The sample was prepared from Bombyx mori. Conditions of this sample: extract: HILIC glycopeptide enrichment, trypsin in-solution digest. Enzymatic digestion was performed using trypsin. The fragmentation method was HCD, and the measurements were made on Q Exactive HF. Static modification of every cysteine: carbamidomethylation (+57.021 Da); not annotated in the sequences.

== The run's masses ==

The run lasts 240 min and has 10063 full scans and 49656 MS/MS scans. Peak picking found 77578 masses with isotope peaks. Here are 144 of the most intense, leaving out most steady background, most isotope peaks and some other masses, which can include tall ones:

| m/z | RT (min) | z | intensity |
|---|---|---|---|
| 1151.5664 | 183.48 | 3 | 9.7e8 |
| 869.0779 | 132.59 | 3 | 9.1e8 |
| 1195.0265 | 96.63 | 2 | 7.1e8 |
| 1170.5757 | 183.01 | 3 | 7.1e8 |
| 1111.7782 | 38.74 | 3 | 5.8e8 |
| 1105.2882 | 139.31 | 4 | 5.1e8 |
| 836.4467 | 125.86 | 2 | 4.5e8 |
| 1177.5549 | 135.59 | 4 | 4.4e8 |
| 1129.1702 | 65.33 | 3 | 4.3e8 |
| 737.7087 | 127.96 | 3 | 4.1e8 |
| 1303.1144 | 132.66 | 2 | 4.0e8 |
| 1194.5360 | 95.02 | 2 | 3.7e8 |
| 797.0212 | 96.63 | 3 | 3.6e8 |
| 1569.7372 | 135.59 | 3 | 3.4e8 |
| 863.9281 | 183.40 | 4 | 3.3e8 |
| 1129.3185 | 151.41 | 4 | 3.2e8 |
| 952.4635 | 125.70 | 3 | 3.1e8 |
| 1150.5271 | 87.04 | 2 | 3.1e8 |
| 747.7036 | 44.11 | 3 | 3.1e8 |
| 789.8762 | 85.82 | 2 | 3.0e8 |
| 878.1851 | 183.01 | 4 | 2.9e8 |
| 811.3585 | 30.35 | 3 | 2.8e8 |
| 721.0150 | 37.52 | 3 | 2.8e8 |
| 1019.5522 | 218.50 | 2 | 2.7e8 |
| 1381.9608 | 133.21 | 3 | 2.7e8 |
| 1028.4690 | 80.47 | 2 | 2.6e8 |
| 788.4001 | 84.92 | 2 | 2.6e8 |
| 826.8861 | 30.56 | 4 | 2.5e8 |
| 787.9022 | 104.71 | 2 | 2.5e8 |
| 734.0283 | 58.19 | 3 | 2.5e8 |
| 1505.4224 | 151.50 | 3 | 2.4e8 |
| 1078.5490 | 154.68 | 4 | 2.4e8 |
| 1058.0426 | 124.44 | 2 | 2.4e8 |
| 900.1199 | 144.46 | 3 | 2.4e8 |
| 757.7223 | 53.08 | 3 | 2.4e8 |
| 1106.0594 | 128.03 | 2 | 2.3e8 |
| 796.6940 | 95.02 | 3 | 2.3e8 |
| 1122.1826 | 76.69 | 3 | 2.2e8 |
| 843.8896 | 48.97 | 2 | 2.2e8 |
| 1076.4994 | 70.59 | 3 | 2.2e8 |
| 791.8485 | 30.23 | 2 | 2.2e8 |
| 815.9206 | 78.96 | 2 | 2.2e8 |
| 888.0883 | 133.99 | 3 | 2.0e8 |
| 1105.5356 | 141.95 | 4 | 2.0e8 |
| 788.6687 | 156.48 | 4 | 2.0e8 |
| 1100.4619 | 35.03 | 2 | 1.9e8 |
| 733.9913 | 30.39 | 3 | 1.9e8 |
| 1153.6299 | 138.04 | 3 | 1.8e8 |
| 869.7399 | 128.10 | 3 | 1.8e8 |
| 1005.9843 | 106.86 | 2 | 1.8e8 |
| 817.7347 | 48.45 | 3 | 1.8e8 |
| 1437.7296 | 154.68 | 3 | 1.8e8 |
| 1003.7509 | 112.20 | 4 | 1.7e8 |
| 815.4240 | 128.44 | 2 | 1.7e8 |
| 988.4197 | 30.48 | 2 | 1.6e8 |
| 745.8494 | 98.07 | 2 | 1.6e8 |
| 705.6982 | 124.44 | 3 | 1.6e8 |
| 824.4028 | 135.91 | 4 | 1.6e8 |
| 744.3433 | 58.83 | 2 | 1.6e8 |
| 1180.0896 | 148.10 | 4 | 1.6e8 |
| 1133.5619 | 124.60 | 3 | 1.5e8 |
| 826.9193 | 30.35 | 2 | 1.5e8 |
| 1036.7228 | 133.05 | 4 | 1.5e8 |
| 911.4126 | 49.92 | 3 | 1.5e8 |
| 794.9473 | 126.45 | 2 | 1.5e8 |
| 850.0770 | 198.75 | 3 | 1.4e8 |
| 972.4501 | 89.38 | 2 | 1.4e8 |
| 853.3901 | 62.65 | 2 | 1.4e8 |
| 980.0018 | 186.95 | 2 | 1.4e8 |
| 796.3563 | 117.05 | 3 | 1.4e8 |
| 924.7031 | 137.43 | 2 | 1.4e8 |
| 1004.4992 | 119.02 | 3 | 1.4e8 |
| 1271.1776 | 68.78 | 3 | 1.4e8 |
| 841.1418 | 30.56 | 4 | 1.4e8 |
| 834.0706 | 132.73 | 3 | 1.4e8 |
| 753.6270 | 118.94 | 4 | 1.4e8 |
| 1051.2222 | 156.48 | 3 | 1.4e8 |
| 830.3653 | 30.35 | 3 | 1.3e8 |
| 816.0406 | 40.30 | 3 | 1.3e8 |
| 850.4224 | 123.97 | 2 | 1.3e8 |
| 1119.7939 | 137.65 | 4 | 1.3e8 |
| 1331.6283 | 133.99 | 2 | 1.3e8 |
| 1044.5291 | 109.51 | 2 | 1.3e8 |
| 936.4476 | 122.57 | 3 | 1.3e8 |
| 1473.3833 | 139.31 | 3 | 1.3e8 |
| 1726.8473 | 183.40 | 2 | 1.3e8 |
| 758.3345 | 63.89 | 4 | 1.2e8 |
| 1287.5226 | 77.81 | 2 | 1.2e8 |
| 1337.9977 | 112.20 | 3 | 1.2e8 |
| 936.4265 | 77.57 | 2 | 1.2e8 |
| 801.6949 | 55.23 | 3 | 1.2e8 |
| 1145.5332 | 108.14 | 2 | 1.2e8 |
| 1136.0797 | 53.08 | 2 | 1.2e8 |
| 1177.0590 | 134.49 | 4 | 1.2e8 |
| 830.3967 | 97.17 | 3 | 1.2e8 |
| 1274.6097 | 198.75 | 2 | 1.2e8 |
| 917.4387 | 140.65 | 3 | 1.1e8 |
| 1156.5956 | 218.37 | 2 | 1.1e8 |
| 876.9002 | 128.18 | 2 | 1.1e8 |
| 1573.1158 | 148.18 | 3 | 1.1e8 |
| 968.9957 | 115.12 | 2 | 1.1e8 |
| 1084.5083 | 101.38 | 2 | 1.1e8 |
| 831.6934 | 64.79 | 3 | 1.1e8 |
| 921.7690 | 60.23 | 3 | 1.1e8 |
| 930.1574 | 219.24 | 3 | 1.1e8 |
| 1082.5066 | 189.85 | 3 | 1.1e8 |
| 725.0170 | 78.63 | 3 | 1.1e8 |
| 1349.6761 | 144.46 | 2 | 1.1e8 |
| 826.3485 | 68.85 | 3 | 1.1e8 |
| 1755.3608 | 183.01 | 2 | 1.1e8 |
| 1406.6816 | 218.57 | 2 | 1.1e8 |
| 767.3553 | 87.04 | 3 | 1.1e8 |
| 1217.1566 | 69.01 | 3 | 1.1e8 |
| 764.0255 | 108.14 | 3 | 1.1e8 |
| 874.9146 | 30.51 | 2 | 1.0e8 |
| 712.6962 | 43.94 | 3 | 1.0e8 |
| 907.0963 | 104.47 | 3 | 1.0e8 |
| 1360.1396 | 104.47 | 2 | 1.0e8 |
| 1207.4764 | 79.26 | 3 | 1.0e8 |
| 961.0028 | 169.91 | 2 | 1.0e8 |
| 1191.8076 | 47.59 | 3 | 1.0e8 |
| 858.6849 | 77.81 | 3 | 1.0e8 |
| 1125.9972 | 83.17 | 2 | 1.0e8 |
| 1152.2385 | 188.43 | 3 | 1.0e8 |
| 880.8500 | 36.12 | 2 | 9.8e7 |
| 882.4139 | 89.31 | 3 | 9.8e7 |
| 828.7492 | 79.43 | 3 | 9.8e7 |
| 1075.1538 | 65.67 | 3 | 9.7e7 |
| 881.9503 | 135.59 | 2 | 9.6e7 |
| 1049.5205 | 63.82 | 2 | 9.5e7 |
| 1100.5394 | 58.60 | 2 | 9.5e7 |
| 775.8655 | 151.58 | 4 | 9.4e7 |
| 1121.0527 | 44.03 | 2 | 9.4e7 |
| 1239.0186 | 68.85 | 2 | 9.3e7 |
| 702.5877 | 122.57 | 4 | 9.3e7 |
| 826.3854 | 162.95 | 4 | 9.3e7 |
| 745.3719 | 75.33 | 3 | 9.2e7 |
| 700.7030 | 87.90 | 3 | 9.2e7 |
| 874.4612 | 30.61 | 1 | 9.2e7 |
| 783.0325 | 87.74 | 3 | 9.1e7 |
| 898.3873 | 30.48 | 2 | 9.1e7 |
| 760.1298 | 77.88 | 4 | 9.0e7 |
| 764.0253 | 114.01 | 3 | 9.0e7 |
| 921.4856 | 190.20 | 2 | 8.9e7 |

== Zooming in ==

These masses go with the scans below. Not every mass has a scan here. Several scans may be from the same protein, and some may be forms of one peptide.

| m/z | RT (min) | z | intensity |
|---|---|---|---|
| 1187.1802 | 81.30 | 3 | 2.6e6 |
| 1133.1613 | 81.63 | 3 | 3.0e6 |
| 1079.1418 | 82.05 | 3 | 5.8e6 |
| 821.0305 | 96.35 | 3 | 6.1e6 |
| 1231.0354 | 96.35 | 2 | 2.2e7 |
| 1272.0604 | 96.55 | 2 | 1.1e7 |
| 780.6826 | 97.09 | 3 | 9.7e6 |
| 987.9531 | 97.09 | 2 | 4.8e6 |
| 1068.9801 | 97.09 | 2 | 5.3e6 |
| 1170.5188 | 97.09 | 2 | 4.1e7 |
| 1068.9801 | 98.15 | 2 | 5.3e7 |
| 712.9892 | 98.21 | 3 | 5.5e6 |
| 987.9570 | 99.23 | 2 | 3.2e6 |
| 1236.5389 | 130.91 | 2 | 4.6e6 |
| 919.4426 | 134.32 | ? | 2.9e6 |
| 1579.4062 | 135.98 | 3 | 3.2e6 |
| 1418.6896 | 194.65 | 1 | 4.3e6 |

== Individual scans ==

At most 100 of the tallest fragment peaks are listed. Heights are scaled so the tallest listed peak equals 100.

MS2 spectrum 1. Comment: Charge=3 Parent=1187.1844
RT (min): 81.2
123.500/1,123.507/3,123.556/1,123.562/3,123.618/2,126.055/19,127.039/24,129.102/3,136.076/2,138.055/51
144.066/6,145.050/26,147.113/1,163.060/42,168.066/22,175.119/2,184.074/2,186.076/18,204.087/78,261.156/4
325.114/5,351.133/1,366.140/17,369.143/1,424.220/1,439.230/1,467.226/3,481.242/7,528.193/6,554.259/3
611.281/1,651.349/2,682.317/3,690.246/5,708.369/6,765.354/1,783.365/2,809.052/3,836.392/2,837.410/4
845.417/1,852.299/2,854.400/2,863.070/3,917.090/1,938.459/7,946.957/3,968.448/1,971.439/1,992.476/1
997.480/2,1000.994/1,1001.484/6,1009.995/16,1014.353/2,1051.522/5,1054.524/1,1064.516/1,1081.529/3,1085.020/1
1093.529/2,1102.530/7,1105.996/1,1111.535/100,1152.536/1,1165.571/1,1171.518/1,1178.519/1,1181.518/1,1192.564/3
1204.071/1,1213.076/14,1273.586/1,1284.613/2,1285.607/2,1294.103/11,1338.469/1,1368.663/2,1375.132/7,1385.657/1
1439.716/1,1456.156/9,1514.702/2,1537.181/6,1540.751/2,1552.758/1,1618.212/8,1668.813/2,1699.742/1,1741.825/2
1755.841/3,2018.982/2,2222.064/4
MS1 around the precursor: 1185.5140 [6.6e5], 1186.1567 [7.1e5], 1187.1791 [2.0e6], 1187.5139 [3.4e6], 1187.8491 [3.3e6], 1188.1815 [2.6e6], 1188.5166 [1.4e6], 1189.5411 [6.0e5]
Annotation: none
Matches: no confident match

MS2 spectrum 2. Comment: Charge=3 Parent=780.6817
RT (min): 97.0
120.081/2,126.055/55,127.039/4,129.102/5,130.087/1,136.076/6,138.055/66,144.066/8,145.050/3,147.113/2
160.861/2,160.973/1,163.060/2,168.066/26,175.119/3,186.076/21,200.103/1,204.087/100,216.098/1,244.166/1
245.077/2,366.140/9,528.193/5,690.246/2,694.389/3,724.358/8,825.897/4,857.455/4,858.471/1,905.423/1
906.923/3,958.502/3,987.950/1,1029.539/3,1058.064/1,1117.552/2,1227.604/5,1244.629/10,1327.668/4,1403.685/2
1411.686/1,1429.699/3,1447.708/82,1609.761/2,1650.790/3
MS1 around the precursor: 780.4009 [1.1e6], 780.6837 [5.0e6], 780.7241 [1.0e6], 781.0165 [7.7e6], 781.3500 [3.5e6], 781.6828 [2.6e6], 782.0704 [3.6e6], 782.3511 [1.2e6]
Annotation: 175.12 y1 +R, 694.39 y6, 857.46 y7 +Y, 958.50 y8 +T, 1029.54 y9 +A, 216.10 b2 +TN, 138.06 oxonium HexNAc fragment, 144.07 oxonium HexNAc fragment, 168.07 oxonium HexNAc-2H2O, 186.08 oxonium HexNAc-H2O, 204.09 oxonium HexNAc, 366.14 oxonium HexHexNAc, 528.19 oxonium Hex2HexNAc, 724.36 Y1++, 825.90 Y2++, 906.92 Y3++, 987.95 Y4++, 1244.63 Y0, 1447.71 Y1, 1650.79 Y2, 120.08 immonium F, 136.08 immonium Y
Matches:
1) TN(+1095.40)ATYSALTFR	good, 90%
Source protein: Uncharacterized protein (A0A8R2AVF7)

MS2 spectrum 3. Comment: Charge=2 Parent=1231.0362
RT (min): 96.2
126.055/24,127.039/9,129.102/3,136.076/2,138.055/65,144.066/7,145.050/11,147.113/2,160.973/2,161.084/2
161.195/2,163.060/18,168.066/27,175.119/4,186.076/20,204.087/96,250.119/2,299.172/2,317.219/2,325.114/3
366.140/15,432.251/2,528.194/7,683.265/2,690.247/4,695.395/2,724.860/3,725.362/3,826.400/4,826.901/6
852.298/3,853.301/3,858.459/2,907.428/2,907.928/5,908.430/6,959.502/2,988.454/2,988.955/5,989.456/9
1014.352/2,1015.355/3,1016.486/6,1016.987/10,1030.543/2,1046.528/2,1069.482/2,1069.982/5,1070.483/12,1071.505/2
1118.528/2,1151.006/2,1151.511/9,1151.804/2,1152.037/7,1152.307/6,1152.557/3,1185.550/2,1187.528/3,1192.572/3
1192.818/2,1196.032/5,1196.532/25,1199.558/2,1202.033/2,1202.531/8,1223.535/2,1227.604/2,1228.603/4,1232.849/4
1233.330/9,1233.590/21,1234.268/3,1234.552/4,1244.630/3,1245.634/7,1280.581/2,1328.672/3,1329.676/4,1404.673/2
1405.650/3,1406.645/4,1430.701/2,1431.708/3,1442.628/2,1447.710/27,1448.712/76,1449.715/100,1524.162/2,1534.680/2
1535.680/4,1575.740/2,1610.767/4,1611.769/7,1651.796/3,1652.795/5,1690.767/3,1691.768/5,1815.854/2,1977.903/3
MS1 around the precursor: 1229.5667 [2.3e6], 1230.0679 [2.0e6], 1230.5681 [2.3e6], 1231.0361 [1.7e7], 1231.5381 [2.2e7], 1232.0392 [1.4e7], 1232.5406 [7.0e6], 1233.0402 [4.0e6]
Annotation: none
Matches: unidentified

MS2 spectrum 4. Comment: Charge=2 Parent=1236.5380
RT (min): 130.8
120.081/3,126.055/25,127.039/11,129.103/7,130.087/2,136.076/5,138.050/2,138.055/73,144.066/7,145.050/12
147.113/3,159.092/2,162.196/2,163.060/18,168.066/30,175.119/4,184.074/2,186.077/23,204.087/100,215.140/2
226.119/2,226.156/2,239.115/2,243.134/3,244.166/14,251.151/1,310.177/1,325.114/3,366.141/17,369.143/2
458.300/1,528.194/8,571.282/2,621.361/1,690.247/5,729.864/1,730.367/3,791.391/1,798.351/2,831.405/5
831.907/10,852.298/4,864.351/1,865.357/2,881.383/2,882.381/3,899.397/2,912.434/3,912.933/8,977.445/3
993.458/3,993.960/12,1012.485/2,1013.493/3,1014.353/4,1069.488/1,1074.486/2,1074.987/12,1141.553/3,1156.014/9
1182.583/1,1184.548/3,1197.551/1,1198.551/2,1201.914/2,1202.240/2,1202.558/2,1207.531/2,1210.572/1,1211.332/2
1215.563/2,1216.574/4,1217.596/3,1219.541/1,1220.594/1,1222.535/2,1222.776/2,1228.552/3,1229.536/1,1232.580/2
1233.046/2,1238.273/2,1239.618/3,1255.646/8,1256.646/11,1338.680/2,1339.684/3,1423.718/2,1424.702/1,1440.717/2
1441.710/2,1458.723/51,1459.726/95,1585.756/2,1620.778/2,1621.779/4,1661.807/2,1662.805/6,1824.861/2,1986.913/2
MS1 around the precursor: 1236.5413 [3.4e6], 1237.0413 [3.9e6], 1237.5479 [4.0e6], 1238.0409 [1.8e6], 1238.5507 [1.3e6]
Annotation: 147.11 y1 +K, 244.17 y2 +P, 458.30 y4 +TI, 621.36 y5 +Y, 243.13 b2 +IE, 798.35 b6, 899.40 b7 +T, 1012.49 b8 +I, 129.10 y1-H2O, 130.09 y1-NH3, 226.16 y2-H2O, 881.38 b7-H2O, 215.14 a2, 138.06 oxonium HexNAc fragment, 144.07 oxonium HexNAc fragment, 168.07 oxonium HexNAc-2H2O, 186.08 oxonium HexNAc-H2O, 204.09 oxonium HexNAc, 366.14 oxonium HexHexNAc, 528.19 oxonium Hex2HexNAc, 729.86 Y1++, 831.41 Y2++, 912.43 Y3++, 993.46 Y4++, 1074.49 Y5++, 1255.65 Y0, 1458.72 Y1, 1661.81 Y2, 120.08 immonium F, 136.08 immonium Y, 730.37 Y1++ 13C, 1256.65 Y0 13C
Matches:
1) IEFMN(+1216.42)YTIPK	good, 90%
Source protein: Uncharacterized protein (A0A8R2AVF7)

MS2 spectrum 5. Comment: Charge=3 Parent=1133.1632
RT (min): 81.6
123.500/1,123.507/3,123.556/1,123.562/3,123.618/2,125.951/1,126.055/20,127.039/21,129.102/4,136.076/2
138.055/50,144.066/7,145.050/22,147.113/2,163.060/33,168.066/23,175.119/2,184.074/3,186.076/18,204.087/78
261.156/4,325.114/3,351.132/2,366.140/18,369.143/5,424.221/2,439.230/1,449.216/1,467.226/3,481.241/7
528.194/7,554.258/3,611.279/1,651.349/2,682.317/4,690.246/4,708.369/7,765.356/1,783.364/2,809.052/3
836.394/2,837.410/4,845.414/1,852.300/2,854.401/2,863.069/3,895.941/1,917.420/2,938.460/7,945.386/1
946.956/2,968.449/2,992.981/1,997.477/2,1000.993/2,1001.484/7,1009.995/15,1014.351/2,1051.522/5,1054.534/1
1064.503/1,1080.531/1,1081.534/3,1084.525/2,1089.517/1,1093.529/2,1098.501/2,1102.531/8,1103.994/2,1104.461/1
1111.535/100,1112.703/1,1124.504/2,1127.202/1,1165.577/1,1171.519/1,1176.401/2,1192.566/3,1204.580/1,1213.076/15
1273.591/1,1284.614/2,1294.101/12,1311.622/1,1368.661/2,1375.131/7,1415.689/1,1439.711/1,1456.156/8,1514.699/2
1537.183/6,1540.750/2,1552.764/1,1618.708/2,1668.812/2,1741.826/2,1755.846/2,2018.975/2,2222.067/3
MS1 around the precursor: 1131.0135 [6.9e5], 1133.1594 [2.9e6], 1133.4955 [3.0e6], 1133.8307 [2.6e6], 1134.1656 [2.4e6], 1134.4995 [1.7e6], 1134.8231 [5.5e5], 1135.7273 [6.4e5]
Annotation: 147.11 y1 +K, 261.16 y2 +N, 424.22 y3 +Y, 481.24 y4 +G, 651.35 y6 +GI, 708.37 y7 +G, 837.41 y8 +E, 938.46 y9 +T, 1165.58 y11 +NI, 1552.76 y16, 845.41 y17++ +H, 129.10 y1-H2O, 836.39 b9-NH3, 138.06 oxonium HexNAc fragment, 144.07 oxonium HexNAc fragment, 168.07 oxonium HexNAc-2H2O, 186.08 oxonium HexNAc-H2O, 204.09 oxonium HexNAc, 366.14 oxonium HexHexNAc, 528.19 oxonium Hex2HexNAc, 895.94 Y0++, 997.48 Y1++, 136.08 immonium Y
Matches:
1) THSGATANITEGGIGYNK plus an N-glycan near 1607 Da; its composition is open	good, 90%
Source protein: Uncharacterized protein (A0A8R2AVF7)

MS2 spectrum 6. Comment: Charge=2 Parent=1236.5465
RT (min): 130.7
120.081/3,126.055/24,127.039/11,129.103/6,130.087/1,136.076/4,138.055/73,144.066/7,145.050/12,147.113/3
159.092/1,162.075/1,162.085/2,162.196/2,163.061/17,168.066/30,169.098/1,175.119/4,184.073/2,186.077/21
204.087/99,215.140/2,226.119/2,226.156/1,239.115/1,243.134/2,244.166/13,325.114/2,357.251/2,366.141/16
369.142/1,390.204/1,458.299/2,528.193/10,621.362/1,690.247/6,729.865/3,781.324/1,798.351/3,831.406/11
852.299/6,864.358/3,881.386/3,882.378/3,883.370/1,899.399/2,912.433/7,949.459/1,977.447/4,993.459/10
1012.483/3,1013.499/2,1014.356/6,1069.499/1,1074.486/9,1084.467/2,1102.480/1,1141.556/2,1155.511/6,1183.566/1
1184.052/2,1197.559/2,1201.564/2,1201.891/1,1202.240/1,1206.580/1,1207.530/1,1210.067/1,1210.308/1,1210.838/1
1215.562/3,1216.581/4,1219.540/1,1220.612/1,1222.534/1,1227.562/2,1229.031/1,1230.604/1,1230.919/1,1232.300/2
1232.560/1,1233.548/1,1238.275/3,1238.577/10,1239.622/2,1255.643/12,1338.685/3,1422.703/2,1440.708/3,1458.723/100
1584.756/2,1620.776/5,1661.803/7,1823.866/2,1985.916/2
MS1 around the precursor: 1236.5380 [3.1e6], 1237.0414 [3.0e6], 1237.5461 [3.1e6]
Annotation: 147.11 y1 +K, 244.17 y2 +P, 357.25 y3 +I, 458.30 y4 +T, 621.36 y5 +Y, 243.13 b2 +IE, 390.20 b3 +F, 798.35 b6 +MNY, 899.40 b7 +T, 1012.48 b8 +I, 129.10 y1-H2O, 130.09 y1-NH3, 226.16 y2-H2O, 781.32 b6-NH3, 881.39 b7-H2O, 882.38 b7-NH3, 215.14 a2, 138.06 oxonium HexNAc fragment, 144.07 oxonium HexNAc fragment, 168.07 oxonium HexNAc-2H2O, 186.08 oxonium HexNAc-H2O, 204.09 oxonium HexNAc, 366.14 oxonium HexHexNAc, 528.19 oxonium Hex2HexNAc, 729.87 Y1++, 831.41 Y2++, 912.43 Y3++, 993.46 Y4++, 1074.49 Y5++, 1255.64 Y0, 1458.72 Y1, 1661.80 Y2, 1823.87 Y3, 1985.92 Y4, 120.08 immonium F, 136.08 immonium Y
Matches:
1) IEFMNYTIPK with an N-glycan of about 1216 Da, composition not settled	good, 90%
Source protein: Uncharacterized protein (A0A8R2AVF7)

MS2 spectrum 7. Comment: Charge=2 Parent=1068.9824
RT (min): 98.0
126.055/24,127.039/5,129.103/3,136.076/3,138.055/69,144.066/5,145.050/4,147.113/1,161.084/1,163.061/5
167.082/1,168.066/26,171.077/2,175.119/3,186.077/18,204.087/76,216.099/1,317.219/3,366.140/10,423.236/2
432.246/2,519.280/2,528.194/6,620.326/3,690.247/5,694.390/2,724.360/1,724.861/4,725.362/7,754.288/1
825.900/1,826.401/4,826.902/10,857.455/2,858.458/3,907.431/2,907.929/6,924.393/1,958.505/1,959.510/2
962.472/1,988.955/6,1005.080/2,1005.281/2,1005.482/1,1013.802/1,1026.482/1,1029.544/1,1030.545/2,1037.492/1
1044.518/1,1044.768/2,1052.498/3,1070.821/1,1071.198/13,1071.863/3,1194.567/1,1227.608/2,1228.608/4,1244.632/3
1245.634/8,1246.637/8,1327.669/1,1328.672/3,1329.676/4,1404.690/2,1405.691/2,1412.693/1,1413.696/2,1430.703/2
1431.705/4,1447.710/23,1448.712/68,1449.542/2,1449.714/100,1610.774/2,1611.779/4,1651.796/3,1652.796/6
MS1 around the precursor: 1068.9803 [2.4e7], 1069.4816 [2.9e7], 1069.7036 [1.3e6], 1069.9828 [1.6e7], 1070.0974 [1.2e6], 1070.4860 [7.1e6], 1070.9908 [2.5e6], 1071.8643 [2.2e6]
Annotation: 175.12 y1 +R, 423.24 y3 +TF, 694.39 y6 +SAL, 857.46 y7 +Y, 958.51 y8 +T, 1029.54 y9 +A, 216.10 b2 +TN, 138.06 oxonium HexNAc fragment, 144.07 oxonium HexNAc fragment, 168.07 oxonium HexNAc-2H2O, 186.08 oxonium HexNAc-H2O, 204.09 oxonium HexNAc, 366.14 oxonium HexHexNAc, 528.19 oxonium Hex2HexNAc, 724.36 Y1++, 825.90 Y2++, 1244.63 Y0, 1447.71 Y1, 136.08 immonium Y
Matches:
1) TN(+892.32)ATYSALTFR	good, 90%
Source protein: Uncharacterized protein (A0A8R2AVF7)

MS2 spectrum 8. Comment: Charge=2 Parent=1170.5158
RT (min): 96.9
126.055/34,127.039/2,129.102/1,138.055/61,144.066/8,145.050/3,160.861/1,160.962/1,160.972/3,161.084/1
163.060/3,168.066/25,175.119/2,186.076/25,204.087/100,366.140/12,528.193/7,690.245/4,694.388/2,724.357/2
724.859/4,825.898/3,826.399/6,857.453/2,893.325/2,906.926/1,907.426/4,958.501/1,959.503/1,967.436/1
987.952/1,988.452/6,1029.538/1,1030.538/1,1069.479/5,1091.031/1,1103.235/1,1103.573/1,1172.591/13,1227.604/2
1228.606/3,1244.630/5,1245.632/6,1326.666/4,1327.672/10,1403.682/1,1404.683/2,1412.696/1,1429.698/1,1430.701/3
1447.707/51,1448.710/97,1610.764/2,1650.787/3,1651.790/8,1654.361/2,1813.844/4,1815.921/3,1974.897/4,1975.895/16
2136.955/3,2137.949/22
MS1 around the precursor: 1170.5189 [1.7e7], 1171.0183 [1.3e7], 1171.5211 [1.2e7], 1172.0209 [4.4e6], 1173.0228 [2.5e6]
Annotation: 175.12 y1 +R, 694.39 y6, 857.45 y7 +Y, 958.50 y8 +T, 1029.54 y9 +A, 138.06 oxonium HexNAc fragment, 144.07 oxonium HexNAc fragment, 168.07 oxonium HexNAc-2H2O, 186.08 oxonium HexNAc-H2O, 204.09 oxonium HexNAc, 366.14 oxonium HexHexNAc, 528.19 oxonium Hex2HexNAc, 724.36 Y1++, 825.90 Y2++, 906.93 Y3++, 987.95 Y4++, 1244.63 Y0, 1447.71 Y1, 1650.79 Y2, 1974.90 Y4, 2136.96 Y5, 959.50 y8 13C, 1030.54 y9 13C, 1245.63 Y0 13C
Matches:
1) TN(+1095.40)ATYSALTFR	good, 90%
Source protein: Uncharacterized protein (A0A8R2AVF7)

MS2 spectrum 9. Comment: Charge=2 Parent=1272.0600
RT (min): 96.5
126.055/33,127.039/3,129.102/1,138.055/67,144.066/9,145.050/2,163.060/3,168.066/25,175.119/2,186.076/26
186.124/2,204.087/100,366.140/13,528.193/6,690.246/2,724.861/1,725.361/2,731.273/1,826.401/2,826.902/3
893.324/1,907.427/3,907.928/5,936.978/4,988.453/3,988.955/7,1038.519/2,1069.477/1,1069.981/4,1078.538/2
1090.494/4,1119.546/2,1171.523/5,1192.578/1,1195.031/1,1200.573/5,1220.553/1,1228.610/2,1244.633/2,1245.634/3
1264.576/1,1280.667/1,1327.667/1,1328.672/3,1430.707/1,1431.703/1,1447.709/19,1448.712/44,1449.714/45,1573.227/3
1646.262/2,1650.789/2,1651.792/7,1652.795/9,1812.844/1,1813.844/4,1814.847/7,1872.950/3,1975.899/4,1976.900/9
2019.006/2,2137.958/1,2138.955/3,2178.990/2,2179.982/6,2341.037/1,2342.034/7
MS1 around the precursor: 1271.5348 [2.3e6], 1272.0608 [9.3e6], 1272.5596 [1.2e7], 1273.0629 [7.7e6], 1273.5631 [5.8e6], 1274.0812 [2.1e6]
Annotation: none
Matches: unknown

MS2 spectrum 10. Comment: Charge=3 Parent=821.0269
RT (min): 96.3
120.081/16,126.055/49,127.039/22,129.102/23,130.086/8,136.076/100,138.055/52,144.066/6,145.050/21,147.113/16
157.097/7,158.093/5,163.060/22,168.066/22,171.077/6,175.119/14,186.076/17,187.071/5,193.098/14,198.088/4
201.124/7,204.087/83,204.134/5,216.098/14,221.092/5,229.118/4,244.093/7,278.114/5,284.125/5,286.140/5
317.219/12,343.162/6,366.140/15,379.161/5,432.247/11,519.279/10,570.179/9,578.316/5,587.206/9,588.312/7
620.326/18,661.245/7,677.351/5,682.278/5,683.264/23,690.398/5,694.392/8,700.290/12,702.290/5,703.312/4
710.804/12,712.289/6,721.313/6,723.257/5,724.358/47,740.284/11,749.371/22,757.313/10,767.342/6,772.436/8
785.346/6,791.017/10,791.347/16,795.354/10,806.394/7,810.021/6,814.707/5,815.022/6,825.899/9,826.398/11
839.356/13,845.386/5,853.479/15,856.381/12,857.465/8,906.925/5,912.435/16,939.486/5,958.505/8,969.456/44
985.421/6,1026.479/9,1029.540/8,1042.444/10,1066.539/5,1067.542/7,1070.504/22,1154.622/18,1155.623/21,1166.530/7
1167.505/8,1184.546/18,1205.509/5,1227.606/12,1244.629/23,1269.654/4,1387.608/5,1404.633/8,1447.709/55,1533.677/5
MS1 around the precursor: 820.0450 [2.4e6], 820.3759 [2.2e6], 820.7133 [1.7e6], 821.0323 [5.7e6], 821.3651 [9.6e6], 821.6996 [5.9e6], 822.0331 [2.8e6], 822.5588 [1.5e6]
Annotation: 175.12 y1 +R, 694.39 y6, 857.47 y7 +Y, 958.51 y8 +T, 1029.54 y9 +A, 216.10 b2 +TN, 158.09 y1-NH3, 198.09 b2-H2O, 138.06 oxonium HexNAc fragment, 144.07 oxonium HexNAc fragment, 168.07 oxonium HexNAc-2H2O, 186.08 oxonium HexNAc-H2O, 204.09 oxonium HexNAc, 366.14 oxonium HexHexNAc, 724.36 Y1++, 825.90 Y2++, 906.93 Y3++, 1244.63 Y0, 1447.71 Y1, 120.08 immonium F, 136.08 immonium Y, 826.40 Y2++ 13C
Matches:
1) TN(+1216.42)ATYSALTFR	good, 90%
Source protein: Uncharacterized protein (A0A8R2AVF7)

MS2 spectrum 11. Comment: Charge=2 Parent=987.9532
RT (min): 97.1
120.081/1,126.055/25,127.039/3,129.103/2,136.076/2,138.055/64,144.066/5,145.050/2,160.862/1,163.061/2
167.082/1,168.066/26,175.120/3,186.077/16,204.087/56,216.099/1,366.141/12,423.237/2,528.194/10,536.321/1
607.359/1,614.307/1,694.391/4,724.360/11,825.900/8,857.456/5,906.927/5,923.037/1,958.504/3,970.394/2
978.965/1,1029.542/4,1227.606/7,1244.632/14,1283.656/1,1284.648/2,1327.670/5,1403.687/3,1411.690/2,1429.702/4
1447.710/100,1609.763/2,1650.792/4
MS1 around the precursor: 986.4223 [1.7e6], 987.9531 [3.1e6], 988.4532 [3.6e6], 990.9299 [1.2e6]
Annotation: 175.12 y1 +R, 423.24 y3 +TF, 536.32 y4 +L, 607.36 y5 +A, 694.39 y6 +S, 857.46 y7 +Y, 958.50 y8 +T, 1029.54 y9 +A, 216.10 b2 +TN, 138.06 oxonium HexNAc fragment, 144.07 oxonium HexNAc fragment, 168.07 oxonium HexNAc-2H2O, 186.08 oxonium HexNAc-H2O, 204.09 oxonium HexNAc, 366.14 oxonium HexHexNAc, 528.19 oxonium Hex2HexNAc, 724.36 Y1++, 825.90 Y2++, 906.93 Y3++, 1244.63 Y0, 1447.71 Y1, 1650.79 Y2, 120.08 immonium F, 136.08 immonium Y
Matches:
1) TN(+730.26)ATYSALTFR	good, 90%
Source protein: Uncharacterized protein (A0A8R2AVF7)

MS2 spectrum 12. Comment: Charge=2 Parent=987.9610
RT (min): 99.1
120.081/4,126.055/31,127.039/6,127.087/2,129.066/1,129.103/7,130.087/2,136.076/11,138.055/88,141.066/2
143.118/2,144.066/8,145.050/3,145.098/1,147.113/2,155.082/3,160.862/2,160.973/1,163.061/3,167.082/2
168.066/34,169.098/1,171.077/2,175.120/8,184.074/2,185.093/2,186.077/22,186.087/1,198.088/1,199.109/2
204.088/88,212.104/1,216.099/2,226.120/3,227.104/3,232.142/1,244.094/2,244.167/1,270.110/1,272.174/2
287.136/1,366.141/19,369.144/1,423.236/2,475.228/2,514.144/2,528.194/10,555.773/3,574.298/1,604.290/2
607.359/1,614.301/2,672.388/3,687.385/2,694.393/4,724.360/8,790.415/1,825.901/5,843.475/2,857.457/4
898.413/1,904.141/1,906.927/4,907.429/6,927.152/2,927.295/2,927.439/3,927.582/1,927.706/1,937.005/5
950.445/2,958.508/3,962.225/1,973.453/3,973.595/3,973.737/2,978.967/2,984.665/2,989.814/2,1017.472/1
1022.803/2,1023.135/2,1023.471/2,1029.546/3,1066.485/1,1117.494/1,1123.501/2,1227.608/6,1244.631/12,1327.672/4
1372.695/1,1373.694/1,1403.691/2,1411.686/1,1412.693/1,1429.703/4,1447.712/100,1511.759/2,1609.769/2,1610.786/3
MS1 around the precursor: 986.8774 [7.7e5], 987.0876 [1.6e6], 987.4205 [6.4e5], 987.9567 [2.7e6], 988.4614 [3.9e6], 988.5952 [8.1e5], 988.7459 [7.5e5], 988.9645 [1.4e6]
Annotation: 175.12 y1 +R, 423.24 y3 +TF, 607.36 y5 +AL, 694.39 y6 +S, 857.46 y7 +Y, 958.51 y8 +T, 1029.55 y9 +A, 216.10 b2 +TN, 287.14 b3 +A, 198.09 b2-H2O, 270.11 b3-NH3, 138.06 oxonium HexNAc fragment, 144.07 oxonium HexNAc fragment, 168.07 oxonium HexNAc-2H2O, 186.08 oxonium HexNAc-H2O, 204.09 oxonium HexNAc, 366.14 oxonium HexHexNAc, 528.19 oxonium Hex2HexNAc, 724.36 Y1++, 825.90 Y2++, 906.93 Y3++, 1244.63 Y0, 1447.71 Y1, 186.09 internal NA, 120.08 immonium F, 136.08 immonium Y, 907.43 Y3++ 13C
Matches:
1) TNATYSALTFR carrying about 730 Da of N-glycan of unsettled composition	good, 90%
Source protein: Uncharacterized protein (A0A8R2AVF7)

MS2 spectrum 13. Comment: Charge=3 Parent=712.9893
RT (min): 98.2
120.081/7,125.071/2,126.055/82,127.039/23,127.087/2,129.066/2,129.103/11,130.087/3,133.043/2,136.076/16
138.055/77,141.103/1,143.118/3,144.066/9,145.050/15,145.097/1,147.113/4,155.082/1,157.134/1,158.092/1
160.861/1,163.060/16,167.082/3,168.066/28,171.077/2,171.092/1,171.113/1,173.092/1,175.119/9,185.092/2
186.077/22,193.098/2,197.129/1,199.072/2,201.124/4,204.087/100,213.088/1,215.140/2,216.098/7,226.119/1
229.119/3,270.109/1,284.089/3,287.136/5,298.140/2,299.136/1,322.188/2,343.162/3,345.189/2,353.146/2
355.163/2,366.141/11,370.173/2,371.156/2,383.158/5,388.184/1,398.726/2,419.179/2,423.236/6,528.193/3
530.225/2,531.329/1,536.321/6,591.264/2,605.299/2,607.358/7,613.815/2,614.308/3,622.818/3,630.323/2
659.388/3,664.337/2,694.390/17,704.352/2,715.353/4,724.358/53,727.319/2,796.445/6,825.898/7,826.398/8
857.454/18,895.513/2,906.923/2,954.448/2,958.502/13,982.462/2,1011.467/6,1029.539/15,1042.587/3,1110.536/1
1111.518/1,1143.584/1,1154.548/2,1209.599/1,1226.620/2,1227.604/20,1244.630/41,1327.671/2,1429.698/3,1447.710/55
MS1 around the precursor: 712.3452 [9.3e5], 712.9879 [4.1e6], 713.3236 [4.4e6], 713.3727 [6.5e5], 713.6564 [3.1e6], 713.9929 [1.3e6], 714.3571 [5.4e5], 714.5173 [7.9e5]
Annotation: 175.12 y1 +R, 322.19 y2 +F, 423.24 y3 +T, 536.32 y4 +L, 607.36 y5 +A, 694.39 y6 +S, 857.45 y7 +Y, 958.50 y8 +T, 1029.54 y9 +A, 1143.58 y10 +N, 216.10 b2 +TN, 287.14 b3 +A, 388.18 b4 +T, 158.09 y1-NH3, 199.07 b2-NH3, 270.11 b3-NH3, 370.17 b4-H2O, 371.16 b4-NH3, 138.06 oxonium HexNAc fragment, 144.07 oxonium HexNAc fragment, 168.07 oxonium HexNAc-2H2O, 186.08 oxonium HexNAc-H2O, 204.09 oxonium HexNAc, 366.14 oxonium HexHexNAc, 528.19 oxonium Hex2HexNAc, 622.82 Y0++, 724.36 Y1++, 825.90 Y2++, 906.92 Y3++, 1244.63 Y0, 1447.71 Y1, 145.10 internal AT-CO, 155.08 internal AT-H2O, 173.09 internal AT, 197.13 internal LT-H2O, 215.14 internal LT, 120.08 immonium F, 136.08 immonium Y, 826.40 Y2++ 13C
Matches:
1) TN(+892.32)ATYSALTFR	good, 90%
Source protein: Uncharacterized protein (A0A8R2AVF7)

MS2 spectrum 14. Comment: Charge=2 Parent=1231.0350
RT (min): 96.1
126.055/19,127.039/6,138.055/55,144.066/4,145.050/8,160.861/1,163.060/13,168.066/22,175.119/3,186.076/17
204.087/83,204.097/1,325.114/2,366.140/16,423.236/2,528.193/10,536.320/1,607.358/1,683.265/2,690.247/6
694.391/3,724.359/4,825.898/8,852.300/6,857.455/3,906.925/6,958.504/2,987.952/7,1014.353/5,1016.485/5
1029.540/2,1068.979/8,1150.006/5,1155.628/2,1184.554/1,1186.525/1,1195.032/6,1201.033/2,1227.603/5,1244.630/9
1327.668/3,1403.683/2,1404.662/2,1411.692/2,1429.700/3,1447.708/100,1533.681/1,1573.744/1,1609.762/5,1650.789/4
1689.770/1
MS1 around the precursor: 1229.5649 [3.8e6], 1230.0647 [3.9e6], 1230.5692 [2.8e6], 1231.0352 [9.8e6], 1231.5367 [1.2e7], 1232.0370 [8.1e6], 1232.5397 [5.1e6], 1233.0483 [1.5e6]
Annotation: 175.12 y1 +R, 423.24 y3 +TF, 536.32 y4 +L, 607.36 y5 +A, 694.39 y6 +S, 857.46 y7 +Y, 958.50 y8 +T, 1029.54 y9 +A, 138.06 oxonium HexNAc fragment, 144.07 oxonium HexNAc fragment, 168.07 oxonium HexNAc-2H2O, 186.08 oxonium HexNAc-H2O, 204.09 oxonium HexNAc, 366.14 oxonium HexHexNAc, 528.19 oxonium Hex2HexNAc, 724.36 Y1++, 825.90 Y2++, 906.93 Y3++, 987.95 Y4++, 1068.98 Y5++, 1244.63 Y0, 1447.71 Y1, 1650.79 Y2
Matches:
1) TN(+1216.42)ATYSALTFR	good, 90%
Source protein: Uncharacterized protein (A0A8R2AVF7)

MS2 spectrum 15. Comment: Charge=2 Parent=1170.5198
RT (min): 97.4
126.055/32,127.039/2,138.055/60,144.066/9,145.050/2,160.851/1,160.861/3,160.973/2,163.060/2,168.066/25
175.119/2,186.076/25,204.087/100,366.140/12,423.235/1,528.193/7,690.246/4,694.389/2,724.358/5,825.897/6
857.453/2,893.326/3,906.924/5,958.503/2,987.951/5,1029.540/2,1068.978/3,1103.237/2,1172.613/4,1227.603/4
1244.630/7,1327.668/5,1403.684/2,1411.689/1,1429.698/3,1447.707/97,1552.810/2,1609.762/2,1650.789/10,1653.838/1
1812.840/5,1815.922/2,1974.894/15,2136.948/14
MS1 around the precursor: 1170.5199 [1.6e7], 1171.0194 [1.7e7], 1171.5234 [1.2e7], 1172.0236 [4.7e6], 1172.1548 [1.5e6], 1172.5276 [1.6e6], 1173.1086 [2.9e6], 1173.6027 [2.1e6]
Annotation: 175.12 y1 +R, 423.24 y3 +TF, 694.39 y6 +SAL, 857.45 y7 +Y, 958.50 y8 +T, 1029.54 y9 +A, 138.06 oxonium HexNAc fragment, 144.07 oxonium HexNAc fragment, 168.07 oxonium HexNAc-2H2O, 186.08 oxonium HexNAc-H2O, 204.09 oxonium HexNAc, 366.14 oxonium HexHexNAc, 528.19 oxonium Hex2HexNAc, 724.36 Y1++, 825.90 Y2++, 906.92 Y3++, 987.95 Y4++, 1068.98 Y5++, 1244.63 Y0, 1447.71 Y1, 1650.79 Y2, 1812.84 Y3, 1974.89 Y4, 2136.95 Y5
Matches:
1) TN(+1095.40)ATYSALTFR	good, 90%
Source protein: Uncharacterized protein (A0A8R2AVF7)

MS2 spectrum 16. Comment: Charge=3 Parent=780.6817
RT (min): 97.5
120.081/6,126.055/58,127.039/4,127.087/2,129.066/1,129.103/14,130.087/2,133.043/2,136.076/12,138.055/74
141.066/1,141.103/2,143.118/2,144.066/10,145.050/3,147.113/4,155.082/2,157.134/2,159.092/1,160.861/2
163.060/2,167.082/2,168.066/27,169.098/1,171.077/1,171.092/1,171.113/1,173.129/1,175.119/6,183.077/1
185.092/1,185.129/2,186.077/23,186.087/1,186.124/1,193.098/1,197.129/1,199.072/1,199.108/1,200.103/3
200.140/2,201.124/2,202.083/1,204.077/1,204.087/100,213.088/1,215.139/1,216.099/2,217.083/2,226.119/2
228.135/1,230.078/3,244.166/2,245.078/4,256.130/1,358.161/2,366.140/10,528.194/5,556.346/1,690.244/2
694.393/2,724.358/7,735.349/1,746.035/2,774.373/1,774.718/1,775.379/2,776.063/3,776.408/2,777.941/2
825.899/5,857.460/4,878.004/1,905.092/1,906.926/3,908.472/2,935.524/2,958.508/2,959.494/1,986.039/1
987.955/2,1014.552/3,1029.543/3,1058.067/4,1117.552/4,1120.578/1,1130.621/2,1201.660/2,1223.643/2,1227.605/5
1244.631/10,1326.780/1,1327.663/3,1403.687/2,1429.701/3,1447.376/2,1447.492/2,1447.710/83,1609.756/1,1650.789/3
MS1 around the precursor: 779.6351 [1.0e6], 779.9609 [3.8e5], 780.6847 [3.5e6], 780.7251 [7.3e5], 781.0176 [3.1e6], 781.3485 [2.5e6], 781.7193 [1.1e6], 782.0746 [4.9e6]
Annotation: 175.12 y1 +R, 694.39 y6, 857.46 y7 +Y, 958.51 y8 +T, 1029.54 y9 +A, 216.10 b2 +TN, 199.07 b2-NH3, 138.06 oxonium HexNAc fragment, 144.07 oxonium HexNAc fragment, 168.07 oxonium HexNAc-2H2O, 186.08 oxonium HexNAc-H2O, 204.09 oxonium HexNAc, 366.14 oxonium HexHexNAc, 528.19 oxonium Hex2HexNAc, 724.36 Y1++, 825.90 Y2++, 906.93 Y3++, 987.96 Y4++, 1244.63 Y0, 1447.71 Y1, 1650.79 Y2, 157.13 internal AL-CO, 185.13 internal AL, 186.09 internal NA, 197.13 internal LT-H2O, 215.14 internal LT, 120.08 immonium F, 136.08 immonium Y
Matches:
1) TN(+1095.40)ATYSALTFR	good, 90%
Source protein: Uncharacterized protein (A0A8R2AVF7)

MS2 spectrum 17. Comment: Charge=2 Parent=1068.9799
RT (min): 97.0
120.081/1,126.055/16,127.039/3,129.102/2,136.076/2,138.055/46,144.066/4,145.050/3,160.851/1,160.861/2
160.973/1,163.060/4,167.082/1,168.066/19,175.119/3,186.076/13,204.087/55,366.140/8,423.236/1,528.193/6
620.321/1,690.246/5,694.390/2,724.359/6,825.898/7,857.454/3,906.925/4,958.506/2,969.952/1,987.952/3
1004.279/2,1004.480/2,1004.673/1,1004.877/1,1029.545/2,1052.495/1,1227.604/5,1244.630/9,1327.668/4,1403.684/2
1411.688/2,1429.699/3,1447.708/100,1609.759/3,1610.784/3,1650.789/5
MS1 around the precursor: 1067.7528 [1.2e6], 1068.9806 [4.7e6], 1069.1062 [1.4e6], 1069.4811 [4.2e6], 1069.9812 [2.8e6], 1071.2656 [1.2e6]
Annotation: 175.12 y1 +R, 423.24 y3 +TF, 694.39 y6 +SAL, 857.45 y7 +Y, 958.51 y8 +T, 1029.55 y9 +A, 138.06 oxonium HexNAc fragment, 144.07 oxonium HexNAc fragment, 168.07 oxonium HexNAc-2H2O, 186.08 oxonium HexNAc-H2O, 204.09 oxonium HexNAc, 366.14 oxonium HexHexNAc, 528.19 oxonium Hex2HexNAc, 724.36 Y1++, 825.90 Y2++, 906.93 Y3++, 987.95 Y4++, 1244.63 Y0, 1447.71 Y1, 1650.79 Y2, 120.08 immonium F, 136.08 immonium Y
Matches:
1) TN(+892.32)ATYSALTFR	good, 90%
Source protein: Uncharacterized protein (A0A8R2AVF7)

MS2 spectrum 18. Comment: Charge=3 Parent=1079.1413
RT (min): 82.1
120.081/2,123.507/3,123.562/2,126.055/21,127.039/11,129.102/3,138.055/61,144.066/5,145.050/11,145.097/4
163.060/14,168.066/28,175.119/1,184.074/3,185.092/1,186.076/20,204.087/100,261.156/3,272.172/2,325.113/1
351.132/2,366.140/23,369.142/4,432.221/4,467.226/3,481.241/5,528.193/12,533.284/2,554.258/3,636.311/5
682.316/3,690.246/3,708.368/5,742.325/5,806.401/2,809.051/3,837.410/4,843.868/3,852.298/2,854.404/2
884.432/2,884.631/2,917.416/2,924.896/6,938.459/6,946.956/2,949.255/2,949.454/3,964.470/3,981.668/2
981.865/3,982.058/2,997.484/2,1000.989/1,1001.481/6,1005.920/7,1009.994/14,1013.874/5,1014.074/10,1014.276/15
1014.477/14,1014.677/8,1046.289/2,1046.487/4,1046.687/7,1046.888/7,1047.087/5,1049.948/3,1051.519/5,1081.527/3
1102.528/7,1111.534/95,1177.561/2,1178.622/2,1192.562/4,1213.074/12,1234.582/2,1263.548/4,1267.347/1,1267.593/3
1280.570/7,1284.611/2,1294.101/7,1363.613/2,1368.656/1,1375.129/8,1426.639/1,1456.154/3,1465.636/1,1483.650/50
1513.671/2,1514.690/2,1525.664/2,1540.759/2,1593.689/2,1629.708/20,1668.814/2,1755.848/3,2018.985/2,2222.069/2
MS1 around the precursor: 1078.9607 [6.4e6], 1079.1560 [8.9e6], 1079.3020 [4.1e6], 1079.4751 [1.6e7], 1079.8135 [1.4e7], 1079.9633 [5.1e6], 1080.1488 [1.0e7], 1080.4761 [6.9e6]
Annotation: none
Matches: unknown

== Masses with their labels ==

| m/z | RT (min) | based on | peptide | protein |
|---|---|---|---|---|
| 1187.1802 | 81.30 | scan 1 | not assigned | - |
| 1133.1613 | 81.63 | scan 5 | THSGATANITEGGIGYNK with an N-glycan of about 1607 Da, composition not settled | Uncharacterized protein (A0A8R2AVF7) |
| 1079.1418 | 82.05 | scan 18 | not assigned | - |
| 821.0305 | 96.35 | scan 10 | TN(+1216.42)ATYSALTFR | Uncharacterized protein (A0A8R2AVF7) |
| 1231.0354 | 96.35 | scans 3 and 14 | TN(+1216.42)ATYSALTFR | Uncharacterized protein (A0A8R2AVF7) |
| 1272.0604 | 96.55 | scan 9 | not assigned | - |
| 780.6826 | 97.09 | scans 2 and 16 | TN(+1095.40)ATYSALTFR | Uncharacterized protein (A0A8R2AVF7) |
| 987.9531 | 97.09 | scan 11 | TN(+730.26)ATYSALTFR | Uncharacterized protein (A0A8R2AVF7) |
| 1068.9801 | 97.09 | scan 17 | TN(+892.32)ATYSALTFR | Uncharacterized protein (A0A8R2AVF7) |
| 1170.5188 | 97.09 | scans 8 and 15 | TN(+1095.40)ATYSALTFR | Uncharacterized protein (A0A8R2AVF7) |
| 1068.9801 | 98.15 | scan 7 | TN(+892.32)ATYSALTFR | Uncharacterized protein (A0A8R2AVF7) |
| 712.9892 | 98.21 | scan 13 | TN(+892.32)ATYSALTFR | Uncharacterized protein (A0A8R2AVF7) |
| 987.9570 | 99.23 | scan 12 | TNATYSALTFR, glycosylated (about 730 Da of glycan, composition uncertain) | Uncharacterized protein (A0A8R2AVF7) |
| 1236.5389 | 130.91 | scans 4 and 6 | IEFMN(+1216.42)YTIPK | Uncharacterized protein (A0A8R2AVF7) |
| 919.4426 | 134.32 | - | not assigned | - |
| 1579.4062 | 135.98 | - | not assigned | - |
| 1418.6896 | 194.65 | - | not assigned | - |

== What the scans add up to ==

- Scans 2, 4, 5, 6, 7, 8, 10, 11, 12, 13, 14, 15, 16 and 17: 3 peptides of Uncharacterized protein (A0A8R2AVF7). These scans cover residues 56-66, 69-78 and 93-110 of its 131 residues.